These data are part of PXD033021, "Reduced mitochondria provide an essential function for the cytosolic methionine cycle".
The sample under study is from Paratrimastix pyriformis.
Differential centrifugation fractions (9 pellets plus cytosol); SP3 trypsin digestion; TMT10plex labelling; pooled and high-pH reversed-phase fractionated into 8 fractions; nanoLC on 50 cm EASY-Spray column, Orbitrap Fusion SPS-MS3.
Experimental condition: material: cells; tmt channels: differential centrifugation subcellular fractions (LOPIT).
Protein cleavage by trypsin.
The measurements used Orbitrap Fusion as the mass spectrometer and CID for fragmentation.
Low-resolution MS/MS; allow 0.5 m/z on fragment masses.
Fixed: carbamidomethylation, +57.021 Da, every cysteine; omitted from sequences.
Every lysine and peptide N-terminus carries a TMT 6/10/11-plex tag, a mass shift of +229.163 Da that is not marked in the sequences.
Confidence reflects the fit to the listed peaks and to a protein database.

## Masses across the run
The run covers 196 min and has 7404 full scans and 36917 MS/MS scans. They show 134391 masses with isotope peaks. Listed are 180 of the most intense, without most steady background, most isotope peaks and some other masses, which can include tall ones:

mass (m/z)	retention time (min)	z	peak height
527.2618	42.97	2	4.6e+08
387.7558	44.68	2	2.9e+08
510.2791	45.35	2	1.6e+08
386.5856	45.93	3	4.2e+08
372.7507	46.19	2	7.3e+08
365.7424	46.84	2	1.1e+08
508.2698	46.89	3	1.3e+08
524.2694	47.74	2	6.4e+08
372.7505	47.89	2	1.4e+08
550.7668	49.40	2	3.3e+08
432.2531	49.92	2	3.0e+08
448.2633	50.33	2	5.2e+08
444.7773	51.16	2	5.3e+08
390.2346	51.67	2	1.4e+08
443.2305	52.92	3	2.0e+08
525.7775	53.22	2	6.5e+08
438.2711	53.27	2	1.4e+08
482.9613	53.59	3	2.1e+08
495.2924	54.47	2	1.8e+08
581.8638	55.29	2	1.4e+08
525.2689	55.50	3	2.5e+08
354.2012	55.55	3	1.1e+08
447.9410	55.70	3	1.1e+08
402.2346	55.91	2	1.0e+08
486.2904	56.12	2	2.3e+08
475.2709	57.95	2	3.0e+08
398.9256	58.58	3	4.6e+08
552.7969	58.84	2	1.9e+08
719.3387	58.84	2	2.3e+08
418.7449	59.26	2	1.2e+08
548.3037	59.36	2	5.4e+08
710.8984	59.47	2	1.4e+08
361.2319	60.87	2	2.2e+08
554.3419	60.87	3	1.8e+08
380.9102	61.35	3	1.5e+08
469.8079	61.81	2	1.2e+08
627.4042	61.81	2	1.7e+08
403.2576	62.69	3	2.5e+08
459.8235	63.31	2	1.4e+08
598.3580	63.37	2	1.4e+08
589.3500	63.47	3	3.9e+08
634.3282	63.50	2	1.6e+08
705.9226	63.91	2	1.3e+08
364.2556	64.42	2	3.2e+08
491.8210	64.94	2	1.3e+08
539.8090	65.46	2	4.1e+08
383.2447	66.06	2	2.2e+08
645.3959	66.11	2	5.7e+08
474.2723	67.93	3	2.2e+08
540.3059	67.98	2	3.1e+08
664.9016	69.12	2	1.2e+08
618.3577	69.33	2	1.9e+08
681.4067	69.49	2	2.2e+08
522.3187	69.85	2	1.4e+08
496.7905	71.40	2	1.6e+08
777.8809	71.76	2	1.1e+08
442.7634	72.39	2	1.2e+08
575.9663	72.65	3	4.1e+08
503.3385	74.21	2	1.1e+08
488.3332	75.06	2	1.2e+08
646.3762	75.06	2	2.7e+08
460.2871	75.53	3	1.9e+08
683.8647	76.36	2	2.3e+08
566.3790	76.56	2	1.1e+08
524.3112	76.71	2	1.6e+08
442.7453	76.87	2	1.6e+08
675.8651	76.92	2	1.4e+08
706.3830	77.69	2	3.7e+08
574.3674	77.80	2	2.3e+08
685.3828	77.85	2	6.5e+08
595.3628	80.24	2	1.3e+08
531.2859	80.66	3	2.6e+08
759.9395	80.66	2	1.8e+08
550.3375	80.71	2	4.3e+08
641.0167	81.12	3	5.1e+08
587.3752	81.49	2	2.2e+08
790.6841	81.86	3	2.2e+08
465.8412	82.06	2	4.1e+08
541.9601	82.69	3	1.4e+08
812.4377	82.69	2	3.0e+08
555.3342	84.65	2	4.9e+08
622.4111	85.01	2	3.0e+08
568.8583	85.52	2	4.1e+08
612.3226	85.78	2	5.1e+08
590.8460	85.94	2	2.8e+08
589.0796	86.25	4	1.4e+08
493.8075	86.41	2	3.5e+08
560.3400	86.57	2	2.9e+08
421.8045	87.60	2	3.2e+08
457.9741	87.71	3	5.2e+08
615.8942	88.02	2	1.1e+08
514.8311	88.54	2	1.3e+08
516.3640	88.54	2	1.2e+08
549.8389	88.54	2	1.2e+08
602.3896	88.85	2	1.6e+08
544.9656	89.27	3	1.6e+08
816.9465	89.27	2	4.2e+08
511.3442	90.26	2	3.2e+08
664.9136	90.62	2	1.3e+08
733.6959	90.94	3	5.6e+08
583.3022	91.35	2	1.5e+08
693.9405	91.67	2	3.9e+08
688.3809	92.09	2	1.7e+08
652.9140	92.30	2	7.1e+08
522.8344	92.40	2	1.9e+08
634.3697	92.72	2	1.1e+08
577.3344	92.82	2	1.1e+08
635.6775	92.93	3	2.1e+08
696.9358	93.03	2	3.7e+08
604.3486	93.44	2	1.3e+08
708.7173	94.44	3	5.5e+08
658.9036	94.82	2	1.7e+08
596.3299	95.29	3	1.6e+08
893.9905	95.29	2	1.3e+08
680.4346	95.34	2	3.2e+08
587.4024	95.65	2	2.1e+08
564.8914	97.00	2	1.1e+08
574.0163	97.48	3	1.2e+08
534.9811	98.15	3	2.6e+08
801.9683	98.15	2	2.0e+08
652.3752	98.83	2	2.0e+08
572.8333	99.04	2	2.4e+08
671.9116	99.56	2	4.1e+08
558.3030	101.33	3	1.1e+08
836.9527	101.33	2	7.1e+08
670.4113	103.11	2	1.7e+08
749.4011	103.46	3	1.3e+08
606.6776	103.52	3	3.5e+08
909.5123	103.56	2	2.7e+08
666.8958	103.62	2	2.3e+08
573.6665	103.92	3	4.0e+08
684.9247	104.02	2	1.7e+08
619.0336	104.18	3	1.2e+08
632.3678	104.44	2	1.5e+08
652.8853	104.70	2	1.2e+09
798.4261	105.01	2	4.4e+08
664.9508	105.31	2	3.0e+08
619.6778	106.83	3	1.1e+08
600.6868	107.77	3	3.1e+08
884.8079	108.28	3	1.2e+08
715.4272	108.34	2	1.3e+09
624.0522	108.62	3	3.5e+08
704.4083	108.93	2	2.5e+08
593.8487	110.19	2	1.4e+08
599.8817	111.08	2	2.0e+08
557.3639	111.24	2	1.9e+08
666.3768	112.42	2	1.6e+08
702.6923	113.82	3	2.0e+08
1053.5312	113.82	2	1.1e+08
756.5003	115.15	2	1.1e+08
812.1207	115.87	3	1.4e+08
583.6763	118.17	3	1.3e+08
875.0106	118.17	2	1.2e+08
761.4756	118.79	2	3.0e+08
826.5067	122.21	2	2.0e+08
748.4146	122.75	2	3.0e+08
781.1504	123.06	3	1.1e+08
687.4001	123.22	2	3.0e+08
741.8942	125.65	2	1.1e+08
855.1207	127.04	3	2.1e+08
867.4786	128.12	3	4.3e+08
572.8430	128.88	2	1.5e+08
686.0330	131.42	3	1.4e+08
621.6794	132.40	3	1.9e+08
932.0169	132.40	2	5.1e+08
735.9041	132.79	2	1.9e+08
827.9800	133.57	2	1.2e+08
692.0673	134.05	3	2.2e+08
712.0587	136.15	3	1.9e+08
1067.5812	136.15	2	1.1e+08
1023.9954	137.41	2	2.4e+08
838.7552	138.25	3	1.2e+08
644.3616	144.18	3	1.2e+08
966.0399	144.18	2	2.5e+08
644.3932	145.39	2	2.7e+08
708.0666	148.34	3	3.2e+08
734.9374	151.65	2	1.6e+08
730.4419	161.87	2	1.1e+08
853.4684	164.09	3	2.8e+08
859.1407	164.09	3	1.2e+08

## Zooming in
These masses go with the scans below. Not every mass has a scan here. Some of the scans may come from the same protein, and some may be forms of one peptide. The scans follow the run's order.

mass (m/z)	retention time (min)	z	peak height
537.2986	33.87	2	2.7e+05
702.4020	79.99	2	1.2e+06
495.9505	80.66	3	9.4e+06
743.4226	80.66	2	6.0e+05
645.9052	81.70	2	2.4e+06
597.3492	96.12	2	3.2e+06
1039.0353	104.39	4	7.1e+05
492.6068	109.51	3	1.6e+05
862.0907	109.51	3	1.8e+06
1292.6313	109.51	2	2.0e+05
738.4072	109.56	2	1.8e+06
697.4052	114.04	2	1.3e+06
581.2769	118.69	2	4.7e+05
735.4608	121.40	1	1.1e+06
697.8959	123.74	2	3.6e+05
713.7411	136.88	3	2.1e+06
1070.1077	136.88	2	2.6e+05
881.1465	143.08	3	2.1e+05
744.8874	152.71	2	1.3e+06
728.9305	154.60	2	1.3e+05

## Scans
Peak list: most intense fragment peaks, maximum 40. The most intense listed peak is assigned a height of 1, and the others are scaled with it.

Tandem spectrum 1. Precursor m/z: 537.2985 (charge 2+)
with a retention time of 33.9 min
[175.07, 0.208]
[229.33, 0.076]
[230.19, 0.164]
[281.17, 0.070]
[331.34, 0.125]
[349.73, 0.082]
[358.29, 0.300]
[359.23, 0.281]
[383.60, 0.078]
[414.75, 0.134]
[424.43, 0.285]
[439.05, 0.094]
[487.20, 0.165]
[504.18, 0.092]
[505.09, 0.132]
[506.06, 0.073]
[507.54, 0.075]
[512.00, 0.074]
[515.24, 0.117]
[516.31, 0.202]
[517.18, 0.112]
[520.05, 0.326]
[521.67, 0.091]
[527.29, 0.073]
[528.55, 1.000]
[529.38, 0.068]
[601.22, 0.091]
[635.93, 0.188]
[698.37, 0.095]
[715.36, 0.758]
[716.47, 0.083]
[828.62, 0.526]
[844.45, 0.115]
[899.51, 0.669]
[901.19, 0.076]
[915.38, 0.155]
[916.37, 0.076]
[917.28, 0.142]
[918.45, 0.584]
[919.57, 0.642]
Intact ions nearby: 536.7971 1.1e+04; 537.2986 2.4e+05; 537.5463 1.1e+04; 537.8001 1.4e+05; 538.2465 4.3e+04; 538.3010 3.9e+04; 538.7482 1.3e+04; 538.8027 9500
Fragment assignments:
175.07: y1
715.36: y6
358.29: y6++
487.20: b2
601.22: b3
828.62: b5
899.51: b6
331.34: a1
359.23: b1 or y3
698.37: b4-NH3 or y6-NH3
528.55: p-H2O++
716.47: y6 iso1
Candidate sequences:
- EQNNLAR | 98%
Protein: Decapping nuclease (PAPYR_6546, A0ABQ8UGG1)

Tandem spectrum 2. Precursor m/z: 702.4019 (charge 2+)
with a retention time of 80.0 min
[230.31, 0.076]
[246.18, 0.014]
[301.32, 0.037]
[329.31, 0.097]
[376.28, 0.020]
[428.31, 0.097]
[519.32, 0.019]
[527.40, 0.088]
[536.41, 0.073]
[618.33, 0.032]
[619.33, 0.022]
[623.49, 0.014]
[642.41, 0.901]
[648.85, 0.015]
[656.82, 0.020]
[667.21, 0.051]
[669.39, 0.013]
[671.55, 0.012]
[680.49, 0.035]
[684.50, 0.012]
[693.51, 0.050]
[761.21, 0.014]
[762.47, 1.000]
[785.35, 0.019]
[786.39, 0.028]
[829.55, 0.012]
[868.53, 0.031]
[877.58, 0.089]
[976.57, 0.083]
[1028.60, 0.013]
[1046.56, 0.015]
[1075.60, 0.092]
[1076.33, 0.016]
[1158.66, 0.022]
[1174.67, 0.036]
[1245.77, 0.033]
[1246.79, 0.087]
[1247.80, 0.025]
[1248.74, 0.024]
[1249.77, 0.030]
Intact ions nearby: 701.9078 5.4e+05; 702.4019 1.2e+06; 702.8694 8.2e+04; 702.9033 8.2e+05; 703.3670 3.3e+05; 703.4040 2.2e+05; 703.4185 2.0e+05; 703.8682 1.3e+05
Fragment assignments:
376.28: y1
536.41: y2
762.47: y4
877.58: y5
976.57: y6
1075.60: y7
329.31: b1
428.31: b2
527.40: b3
642.41: b4
868.53: b6
1028.60: b7
301.32: a1
693.51: p-H2O++
Candidate sequences:
- VVVDPECK | 99%
Protein: Cathepsin D (PAPYR_3404, A0ABQ8US88)

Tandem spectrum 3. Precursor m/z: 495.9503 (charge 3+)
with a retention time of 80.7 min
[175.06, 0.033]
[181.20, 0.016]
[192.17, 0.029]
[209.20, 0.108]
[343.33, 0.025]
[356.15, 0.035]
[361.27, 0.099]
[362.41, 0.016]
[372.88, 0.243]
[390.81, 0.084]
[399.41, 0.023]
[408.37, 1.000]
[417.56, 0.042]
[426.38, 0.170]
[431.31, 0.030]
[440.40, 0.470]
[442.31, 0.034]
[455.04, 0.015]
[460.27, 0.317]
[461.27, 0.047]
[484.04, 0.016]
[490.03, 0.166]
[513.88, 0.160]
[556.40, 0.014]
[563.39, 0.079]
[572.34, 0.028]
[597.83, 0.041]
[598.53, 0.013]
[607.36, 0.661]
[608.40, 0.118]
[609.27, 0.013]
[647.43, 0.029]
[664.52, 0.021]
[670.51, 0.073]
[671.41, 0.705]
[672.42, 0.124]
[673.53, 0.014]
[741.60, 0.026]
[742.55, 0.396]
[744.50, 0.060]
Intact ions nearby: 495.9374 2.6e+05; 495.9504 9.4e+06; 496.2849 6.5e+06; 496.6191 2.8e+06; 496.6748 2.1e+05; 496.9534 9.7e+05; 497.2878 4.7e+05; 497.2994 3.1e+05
Fragment assignments:
175.06: y1
361.27: y3
460.27: y4
607.36: y5
744.50: y6
372.88: y6++
408.37: y7++
572.34: y11++
343.33: b1
556.40: b4
671.41: b5
742.55: b6
440.40: b7++
399.41: y7-H2O++
431.31: b7-H2O++
597.83: b10-H2O++
647.43: b11-H2O++
513.88: b8++ or y10-H2O++
490.03: p-H2O+++
362.41: y3 iso1
461.27: y4 iso1
608.40: y5 iso1
672.42: b5 iso1
Candidate sequences:
- LVGGDAHFVSVR | 99%
Protein: PDI protein A prpA (PAPYR_5356, A0ABQ8UHW5)

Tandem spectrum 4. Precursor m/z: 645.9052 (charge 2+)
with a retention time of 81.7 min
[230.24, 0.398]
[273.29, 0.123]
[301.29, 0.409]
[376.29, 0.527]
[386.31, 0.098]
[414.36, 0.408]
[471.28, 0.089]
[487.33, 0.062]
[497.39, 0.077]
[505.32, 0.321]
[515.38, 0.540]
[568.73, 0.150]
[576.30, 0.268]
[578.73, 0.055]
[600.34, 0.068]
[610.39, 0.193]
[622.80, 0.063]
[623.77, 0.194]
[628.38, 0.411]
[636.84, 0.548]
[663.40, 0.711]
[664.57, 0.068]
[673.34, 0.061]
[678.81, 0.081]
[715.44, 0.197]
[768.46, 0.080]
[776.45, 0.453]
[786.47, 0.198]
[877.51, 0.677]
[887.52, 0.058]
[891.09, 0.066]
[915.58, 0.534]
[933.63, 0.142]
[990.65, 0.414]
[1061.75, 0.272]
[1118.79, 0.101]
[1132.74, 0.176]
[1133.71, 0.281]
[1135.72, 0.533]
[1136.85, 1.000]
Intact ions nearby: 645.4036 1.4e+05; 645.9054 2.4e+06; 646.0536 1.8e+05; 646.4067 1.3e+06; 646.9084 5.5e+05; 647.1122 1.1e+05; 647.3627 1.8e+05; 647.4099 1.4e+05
Fragment assignments:
376.29: y1
505.32: y2
576.30: y3
663.40: y4
776.45: y5
877.51: y6
990.65: y7
301.29: b1
414.36: b2
515.38: b3
628.38: b4
715.44: b5
786.47: b6
915.58: b7
497.39: b3-H2O
610.39: b4-H2O
768.46: b6-H2O
273.29: a1
386.31: a2
600.34: a4
887.52: a7
636.84: p-H2O++
664.57: y4 iso1
Candidate sequences:
- ALTISAEK | 99%
Protein: U3 small nucleolar ribonucleoprotein LCP5 (PAPYR_2227, A0ABQ8UT00)

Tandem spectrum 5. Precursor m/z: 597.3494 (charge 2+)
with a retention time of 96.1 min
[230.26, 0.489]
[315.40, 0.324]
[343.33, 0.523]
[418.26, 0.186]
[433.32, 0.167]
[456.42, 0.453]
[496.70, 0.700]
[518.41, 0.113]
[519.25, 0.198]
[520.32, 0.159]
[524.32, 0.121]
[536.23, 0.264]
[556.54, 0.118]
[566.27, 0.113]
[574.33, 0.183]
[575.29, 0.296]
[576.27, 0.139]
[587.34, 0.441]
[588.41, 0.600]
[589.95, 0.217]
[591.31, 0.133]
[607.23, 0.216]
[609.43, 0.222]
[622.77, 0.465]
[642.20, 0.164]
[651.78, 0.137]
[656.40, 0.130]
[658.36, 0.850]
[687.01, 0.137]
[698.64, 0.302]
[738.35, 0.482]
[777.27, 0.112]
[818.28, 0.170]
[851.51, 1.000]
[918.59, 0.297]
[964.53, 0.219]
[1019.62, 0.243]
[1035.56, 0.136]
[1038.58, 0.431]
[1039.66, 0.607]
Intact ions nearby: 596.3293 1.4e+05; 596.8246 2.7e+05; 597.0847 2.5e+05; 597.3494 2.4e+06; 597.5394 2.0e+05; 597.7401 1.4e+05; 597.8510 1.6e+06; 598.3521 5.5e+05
Fragment assignments:
536.23: y4
607.23: y5
738.35: y6
851.51: y7
343.33: b1
456.42: b2
587.34: b3
658.36: b4
918.59: b6
1019.62: b7
519.25: y4-NH3
315.40: a1
588.41: p-H2O++
Candidate sequences:
- ILMAPYTR | 99%
Protein: Decapping nuclease (PAPYR_6546, A0ABQ8UGG1)

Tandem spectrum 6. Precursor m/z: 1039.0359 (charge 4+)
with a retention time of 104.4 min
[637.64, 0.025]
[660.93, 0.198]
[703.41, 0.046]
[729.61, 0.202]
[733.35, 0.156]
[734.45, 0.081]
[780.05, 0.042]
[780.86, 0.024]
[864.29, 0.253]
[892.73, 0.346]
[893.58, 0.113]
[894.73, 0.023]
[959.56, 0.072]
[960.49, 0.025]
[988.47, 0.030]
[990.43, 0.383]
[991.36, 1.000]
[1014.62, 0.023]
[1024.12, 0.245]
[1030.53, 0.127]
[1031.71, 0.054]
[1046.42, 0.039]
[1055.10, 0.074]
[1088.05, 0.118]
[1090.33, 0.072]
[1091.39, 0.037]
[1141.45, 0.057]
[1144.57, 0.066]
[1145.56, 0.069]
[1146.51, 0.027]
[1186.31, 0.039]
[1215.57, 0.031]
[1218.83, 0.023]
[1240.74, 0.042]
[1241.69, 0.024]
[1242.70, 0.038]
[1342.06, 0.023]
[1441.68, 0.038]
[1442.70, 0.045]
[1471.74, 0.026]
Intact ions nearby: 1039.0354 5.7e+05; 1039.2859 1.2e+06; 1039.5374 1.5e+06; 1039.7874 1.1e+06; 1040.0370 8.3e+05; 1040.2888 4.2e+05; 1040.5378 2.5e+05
Fragment assignments:
637.64: y8++
729.61: y10++
864.29: y13++
892.73: y14++
990.43: y16++
660.93: y16+++
1090.33: y18++
1342.06: y22++
733.35: b4
959.56: b6
1030.53: b7
1240.74: b9
1471.74: b11
1014.62: b16-H2O++
734.45: b4 iso1
960.49: b6 iso1
1241.69: b9 iso1
Candidate sequences:
- LCTEPEAPLCASCQQAQPVGPATPSPAGSMKPK | 90%
Protein: Decapping nuclease (PAPYR_6546, A0ABQ8UGG1)

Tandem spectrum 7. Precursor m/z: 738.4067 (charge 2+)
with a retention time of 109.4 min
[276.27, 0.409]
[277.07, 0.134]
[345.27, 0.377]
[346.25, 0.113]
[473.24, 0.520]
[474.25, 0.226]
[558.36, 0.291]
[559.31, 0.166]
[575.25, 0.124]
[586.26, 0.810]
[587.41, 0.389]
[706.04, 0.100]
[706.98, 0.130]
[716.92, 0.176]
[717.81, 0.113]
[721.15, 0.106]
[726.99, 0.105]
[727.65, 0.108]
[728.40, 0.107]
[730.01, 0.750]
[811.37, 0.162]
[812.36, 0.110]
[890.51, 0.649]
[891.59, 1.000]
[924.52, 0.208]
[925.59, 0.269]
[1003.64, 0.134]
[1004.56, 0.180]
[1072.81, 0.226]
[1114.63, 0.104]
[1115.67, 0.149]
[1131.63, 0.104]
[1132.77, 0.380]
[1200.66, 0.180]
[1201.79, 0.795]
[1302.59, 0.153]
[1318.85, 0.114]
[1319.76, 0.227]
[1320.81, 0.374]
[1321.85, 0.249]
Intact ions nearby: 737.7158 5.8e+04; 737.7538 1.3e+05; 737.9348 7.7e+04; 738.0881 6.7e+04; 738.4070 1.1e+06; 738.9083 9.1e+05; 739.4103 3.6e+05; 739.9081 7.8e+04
Fragment assignments:
276.27: y2
890.51: y8
1003.64: y9
1131.63: y10
345.27: b1
473.24: b2
586.26: b3
811.37: b6
924.52: b7
1200.66: b9
1114.63: y10-NH3
558.36: a3
474.25: b2 iso1
587.41: b3 iso1
812.36: b6 iso1
Candidate sequences:
- DQLPAGLFETR | 99%
Protein: Ribokinase (PAPYR_3661, A0ABQ8URC1)

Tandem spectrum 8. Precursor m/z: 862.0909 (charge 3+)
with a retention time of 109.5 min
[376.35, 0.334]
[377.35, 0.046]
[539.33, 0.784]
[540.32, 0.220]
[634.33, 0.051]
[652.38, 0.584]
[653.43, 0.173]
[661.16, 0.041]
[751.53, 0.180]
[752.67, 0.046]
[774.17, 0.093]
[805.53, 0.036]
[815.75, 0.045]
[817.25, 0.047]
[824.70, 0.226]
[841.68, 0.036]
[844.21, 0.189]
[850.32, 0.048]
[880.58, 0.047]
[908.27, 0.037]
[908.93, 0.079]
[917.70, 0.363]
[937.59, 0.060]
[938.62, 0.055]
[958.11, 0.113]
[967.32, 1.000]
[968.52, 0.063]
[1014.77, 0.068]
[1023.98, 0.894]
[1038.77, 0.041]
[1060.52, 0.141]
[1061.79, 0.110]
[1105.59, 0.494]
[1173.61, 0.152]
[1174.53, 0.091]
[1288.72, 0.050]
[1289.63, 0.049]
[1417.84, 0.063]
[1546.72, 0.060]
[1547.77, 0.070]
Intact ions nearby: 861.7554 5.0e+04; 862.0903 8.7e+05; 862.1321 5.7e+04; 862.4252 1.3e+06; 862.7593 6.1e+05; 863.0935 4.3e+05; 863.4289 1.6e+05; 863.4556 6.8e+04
Fragment assignments:
376.35: y1
539.33: y2
652.38: y3
751.53: y4
880.58: y5
937.59: y6
1038.77: y7
1060.52: b8
1173.61: b9
1288.72: b10
1417.84: b11
1546.72: b12
774.17: b12++
824.70: b13++
917.70: b15++
967.32: b16++
844.21: b14-H2O++
958.11: b16-H2O++
377.35: y1 iso1
540.32: y2 iso1
653.43: y3 iso1
752.67: y4 iso1
1174.53: b9 iso1
1289.63: b10 iso1
1547.77: b12 iso1
Candidate sequences:
- EAEEEDGALDEETGEVLYK | 99%
Protein: U3 small nucleolar ribonucleoprotein LCP5 (PAPYR_2227, A0ABQ8UT00)

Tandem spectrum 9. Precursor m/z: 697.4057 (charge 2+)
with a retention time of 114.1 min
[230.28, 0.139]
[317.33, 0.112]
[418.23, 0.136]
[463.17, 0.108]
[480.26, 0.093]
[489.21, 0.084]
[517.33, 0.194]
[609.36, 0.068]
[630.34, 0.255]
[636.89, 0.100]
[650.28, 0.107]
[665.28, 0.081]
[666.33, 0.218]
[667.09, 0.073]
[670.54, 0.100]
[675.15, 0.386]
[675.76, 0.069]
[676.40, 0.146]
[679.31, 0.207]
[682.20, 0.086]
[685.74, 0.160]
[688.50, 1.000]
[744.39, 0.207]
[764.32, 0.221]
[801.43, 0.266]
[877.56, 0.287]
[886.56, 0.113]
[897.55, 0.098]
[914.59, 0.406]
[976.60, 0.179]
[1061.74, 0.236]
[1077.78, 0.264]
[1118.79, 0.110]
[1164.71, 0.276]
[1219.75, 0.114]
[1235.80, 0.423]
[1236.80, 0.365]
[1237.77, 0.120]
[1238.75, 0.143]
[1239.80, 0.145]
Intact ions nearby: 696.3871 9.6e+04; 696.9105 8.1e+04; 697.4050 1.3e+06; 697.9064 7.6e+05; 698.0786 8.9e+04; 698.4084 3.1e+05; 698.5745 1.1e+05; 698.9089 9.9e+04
Fragment assignments:
480.26: y4
650.28: y6
764.32: y7
877.56: y8
976.60: y9
1077.78: y10
317.33: b1
418.23: b2
517.33: b3
630.34: b4
744.39: b5
801.43: b6
914.59: b7
1061.74: b8
1118.79: b9
1219.75: b10
463.17: y4-NH3
897.55: b7-NH3
886.56: a7
489.21: a3 or y9++
688.50: p-H2O++
Candidate sequences:
- STVLNGLFGTR | 99%
Protein: Root hair defective 3 gtp-binding protein (PAPYR_8142, A0ABQ8UDQ5)

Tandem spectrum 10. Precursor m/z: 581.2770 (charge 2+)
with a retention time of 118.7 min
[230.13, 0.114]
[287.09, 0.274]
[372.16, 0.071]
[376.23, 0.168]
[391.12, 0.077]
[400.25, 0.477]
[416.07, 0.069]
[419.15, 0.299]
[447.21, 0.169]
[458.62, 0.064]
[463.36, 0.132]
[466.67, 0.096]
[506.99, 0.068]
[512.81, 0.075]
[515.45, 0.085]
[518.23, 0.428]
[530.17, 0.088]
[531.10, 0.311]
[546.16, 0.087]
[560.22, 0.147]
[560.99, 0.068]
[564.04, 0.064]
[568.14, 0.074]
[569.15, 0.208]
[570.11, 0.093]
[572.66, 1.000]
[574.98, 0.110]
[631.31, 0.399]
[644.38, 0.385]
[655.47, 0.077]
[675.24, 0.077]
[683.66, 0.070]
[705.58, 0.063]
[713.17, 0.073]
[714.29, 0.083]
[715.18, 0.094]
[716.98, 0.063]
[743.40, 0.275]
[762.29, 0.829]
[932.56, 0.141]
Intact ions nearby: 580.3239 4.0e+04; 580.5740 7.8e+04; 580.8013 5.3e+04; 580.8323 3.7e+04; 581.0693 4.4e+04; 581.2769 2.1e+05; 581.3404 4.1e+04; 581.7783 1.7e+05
Fragment assignments:
530.17: y4
715.18: y6
447.21: b2
574.98: b3
569.15: y5-H2O
419.15: a2
572.66: p-H2O++
570.11: y5-H2O iso1
Candidate sequences:
- CGQGHMSR | 25%
Protein: CCHC-type domain-containing protein (PAPYR_4081, A0ABQ8ULC2), if the peptide is right

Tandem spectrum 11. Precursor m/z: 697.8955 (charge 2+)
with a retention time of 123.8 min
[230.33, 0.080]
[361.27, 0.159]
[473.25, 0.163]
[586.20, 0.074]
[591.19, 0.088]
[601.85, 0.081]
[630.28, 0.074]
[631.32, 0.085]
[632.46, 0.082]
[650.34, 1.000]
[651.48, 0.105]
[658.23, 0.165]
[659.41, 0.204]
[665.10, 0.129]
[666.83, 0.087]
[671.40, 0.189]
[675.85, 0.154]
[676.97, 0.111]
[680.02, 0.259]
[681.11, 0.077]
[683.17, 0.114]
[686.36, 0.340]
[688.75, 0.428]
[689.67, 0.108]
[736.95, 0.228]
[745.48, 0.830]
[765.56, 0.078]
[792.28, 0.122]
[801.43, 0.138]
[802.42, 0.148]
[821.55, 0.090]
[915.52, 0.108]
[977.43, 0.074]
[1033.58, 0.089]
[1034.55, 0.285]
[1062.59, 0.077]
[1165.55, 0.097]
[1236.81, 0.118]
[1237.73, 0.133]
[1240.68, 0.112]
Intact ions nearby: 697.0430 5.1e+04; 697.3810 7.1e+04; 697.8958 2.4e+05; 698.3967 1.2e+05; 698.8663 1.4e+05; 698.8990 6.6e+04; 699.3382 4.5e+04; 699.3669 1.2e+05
Fragment assignments:
650.34: y6
765.56: y7
977.43: y9
630.28: b4
745.48: b5
802.42: b6
915.52: b7
1062.59: b8
1034.55: a8
688.75: p-H2O++
651.48: y6 iso1
Candidate sequences:
- STVLN(deam)GLFGTR | 99%
Protein: Root hair defective 3 gtp-binding protein (PAPYR_8142, A0ABQ8UDQ5)

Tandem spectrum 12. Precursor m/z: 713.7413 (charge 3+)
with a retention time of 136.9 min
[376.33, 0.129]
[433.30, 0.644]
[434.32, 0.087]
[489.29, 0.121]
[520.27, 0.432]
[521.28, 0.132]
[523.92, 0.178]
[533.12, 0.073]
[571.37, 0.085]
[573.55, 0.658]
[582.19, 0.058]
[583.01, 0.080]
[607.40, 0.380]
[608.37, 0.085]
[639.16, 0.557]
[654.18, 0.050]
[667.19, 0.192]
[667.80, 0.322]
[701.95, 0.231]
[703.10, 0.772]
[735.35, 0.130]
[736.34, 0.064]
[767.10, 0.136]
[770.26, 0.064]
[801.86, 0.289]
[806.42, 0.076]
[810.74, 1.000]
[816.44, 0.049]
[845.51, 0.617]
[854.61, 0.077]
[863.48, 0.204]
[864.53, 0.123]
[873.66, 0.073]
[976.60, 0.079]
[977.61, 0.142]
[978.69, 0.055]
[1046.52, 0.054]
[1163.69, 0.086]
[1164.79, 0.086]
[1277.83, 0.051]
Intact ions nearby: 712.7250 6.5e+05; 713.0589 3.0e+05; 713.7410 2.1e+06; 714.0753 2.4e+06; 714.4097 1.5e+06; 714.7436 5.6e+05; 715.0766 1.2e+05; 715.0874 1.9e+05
Fragment assignments:
376.33: y1
433.30: y2
520.27: y3
607.40: y4
735.35: y5
806.42: y6
863.48: y7
976.60: y8
977.61: b7
533.12: b8++
1163.69: b9
639.16: b10++
667.80: b11++
703.10: b12++
767.10: b13++
810.74: b14++
1046.52: b8-H2O
523.92: b8-H2O++
573.55: b9-H2O++
873.66: b16-H2O++
434.32: y2 iso1
521.28: y3 iso1
608.37: y4 iso1
736.34: y5 iso1
864.53: y7 iso1
978.69: b7 iso1
Candidate sequences:
- GLDYSLVSVLGAQSSGK | 99%
Protein: Root hair defective 3 gtp-binding protein (PAPYR_8142, A0ABQ8UDQ5)

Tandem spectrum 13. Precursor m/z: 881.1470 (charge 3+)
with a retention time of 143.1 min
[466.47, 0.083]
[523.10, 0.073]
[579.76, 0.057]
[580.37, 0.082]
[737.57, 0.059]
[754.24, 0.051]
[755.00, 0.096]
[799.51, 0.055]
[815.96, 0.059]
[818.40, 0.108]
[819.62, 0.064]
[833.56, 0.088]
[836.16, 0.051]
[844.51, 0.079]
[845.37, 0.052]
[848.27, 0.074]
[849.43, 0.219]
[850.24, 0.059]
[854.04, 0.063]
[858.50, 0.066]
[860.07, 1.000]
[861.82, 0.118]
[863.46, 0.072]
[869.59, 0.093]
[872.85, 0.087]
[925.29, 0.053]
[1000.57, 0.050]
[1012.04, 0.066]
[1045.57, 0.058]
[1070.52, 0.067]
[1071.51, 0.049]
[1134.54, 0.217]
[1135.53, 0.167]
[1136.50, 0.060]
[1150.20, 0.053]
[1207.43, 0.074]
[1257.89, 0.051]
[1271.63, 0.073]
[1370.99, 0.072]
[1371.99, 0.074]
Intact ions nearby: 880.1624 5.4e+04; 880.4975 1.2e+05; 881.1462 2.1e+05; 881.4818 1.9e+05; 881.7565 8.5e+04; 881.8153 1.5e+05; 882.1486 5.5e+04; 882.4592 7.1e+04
Fragment assignments:
1134.54: y9
1271.63: y10
1150.20: y20++
818.40: b6
466.47: b7++
1045.57: b8
1257.89: b10
1370.99: b11
858.50: b14-H2O++
1135.53: y9 iso1
1371.99: b11 iso1
Candidate sequences:
- IAGTVFLNIVLHPEEM(ox)TVEQR | 90%
Protein: Decapping nuclease (PAPYR_6546, A0ABQ8UGG1)

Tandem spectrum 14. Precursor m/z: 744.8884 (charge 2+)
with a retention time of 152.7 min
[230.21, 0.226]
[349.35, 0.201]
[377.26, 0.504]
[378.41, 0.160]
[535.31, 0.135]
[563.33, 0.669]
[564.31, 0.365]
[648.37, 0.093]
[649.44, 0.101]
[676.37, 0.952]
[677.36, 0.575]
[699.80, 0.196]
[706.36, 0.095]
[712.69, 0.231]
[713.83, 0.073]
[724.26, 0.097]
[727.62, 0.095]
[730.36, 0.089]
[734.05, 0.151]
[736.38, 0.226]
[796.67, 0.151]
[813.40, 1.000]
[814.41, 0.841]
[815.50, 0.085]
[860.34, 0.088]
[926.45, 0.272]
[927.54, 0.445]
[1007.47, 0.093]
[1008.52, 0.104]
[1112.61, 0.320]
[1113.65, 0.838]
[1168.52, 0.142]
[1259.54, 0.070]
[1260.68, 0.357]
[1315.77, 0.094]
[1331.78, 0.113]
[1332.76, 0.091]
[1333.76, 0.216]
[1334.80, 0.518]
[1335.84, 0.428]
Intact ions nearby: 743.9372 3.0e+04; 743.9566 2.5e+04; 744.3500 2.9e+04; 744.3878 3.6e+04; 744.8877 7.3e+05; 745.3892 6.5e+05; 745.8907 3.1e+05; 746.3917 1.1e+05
Fragment assignments:
813.40: y6
926.45: y7
1112.61: y8
377.26: b1
563.33: b2
676.37: b3
1007.47: b6
349.35: a1
535.31: a2
648.37: a3
378.41: b1 iso1
Candidate sequences:
- FWLPSFCFR | 99%
Protein: Decapping nuclease (PAPYR_6546, A0ABQ8UGG1)

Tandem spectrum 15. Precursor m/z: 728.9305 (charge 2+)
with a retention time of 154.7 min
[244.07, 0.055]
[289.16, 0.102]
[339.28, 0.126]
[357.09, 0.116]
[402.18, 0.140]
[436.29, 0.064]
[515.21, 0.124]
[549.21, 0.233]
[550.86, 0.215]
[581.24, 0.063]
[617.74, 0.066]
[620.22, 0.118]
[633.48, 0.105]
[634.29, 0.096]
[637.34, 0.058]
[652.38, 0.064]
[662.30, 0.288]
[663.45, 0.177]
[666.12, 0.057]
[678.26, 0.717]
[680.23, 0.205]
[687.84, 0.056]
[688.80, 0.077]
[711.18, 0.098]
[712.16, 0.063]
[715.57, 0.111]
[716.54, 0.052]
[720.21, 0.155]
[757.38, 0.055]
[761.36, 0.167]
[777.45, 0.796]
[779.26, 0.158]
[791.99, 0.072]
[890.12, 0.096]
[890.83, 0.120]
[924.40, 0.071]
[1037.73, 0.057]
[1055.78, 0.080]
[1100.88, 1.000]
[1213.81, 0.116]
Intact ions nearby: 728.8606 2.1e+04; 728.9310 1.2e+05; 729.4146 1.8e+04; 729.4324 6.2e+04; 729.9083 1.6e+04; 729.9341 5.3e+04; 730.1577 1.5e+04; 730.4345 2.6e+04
Fragment assignments: none
Candidate sequences: none found

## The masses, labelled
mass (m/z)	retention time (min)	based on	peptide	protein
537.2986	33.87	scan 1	EQNNLAR	Decapping nuclease (A0ABQ8UGG1)
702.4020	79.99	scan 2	VVVDPECK	Cathepsin D (A0ABQ8US88)
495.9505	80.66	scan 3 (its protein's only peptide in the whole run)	LVGGDAHFVSVR	PDI protein A prpA (A0ABQ8UHW5) (rests on one peptide)
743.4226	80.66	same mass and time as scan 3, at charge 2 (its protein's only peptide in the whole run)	LVGGDAHFVSVR	PDI protein A prpA (A0ABQ8UHW5) (rests on one peptide)
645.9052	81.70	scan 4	ALTISAEK	U3 small nucleolar ribonucleoprotein LCP5 (A0ABQ8UT00)
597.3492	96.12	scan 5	ILMAPYTR	Decapping nuclease (A0ABQ8UGG1)
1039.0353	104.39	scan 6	LCTEPEAPLCASCQQAQPVGPATPSPAGSMKPK	Decapping nuclease (A0ABQ8UGG1)
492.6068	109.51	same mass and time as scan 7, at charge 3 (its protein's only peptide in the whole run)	DQLPAGLFETR	Ribokinase (A0ABQ8URC1) (rests on one peptide)
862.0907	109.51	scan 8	EAEEEDGALDEETGEVLYK	U3 small nucleolar ribonucleoprotein LCP5 (A0ABQ8UT00)
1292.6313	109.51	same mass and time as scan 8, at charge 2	EAEEEDGALDEETGEVLYK	U3 small nucleolar ribonucleoprotein LCP5 (A0ABQ8UT00)
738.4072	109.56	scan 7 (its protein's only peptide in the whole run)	DQLPAGLFETR	Ribokinase (A0ABQ8URC1) (rests on one peptide)
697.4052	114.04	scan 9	STVLNGLFGTR	Root hair defective 3 gtp-binding protein (A0ABQ8UDQ5)
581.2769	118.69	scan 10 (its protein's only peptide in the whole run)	CGQGHMSR (only a guess)	CCHC-type domain-containing protein (A0ABQ8ULC2), if the peptide is right (rests on one peptide)
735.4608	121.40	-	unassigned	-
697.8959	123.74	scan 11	STVLN(deam)GLFGTR	Root hair defective 3 gtp-binding protein (A0ABQ8UDQ5)
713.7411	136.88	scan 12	GLDYSLVSVLGAQSSGK	Root hair defective 3 gtp-binding protein (A0ABQ8UDQ5)
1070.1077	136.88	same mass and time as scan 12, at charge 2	GLDYSLVSVLGAQSSGK	Root hair defective 3 gtp-binding protein (A0ABQ8UDQ5)
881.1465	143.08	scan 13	IAGTVFLNIVLHPEEM(ox)TVEQR	Decapping nuclease (A0ABQ8UGG1)
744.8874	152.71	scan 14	FWLPSFCFR	Decapping nuclease (A0ABQ8UGG1)
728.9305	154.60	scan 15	unassigned	-

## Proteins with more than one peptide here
- Scans 1, 5, 6, 13 and 14: 5 peptides of Decapping nuclease (PAPYR_6546, A0ABQ8UGG1). These scans cover residues 105-112, 122-142, 154-186, 243-249 and 295-303 of its 524 residues.
- Scans 4 and 8: 2 peptides of U3 small nucleolar ribonucleoprotein LCP5 (PAPYR_2227, A0ABQ8UT00). These scans cover residues 27-34 and 134-152 of its 184 residues.
- Scans 9, 11 and 12: 2 peptides of Root hair defective 3 gtp-binding protein (PAPYR_8142, A0ABQ8UDQ5). These scans cover residues 62-89 of its 452 residues.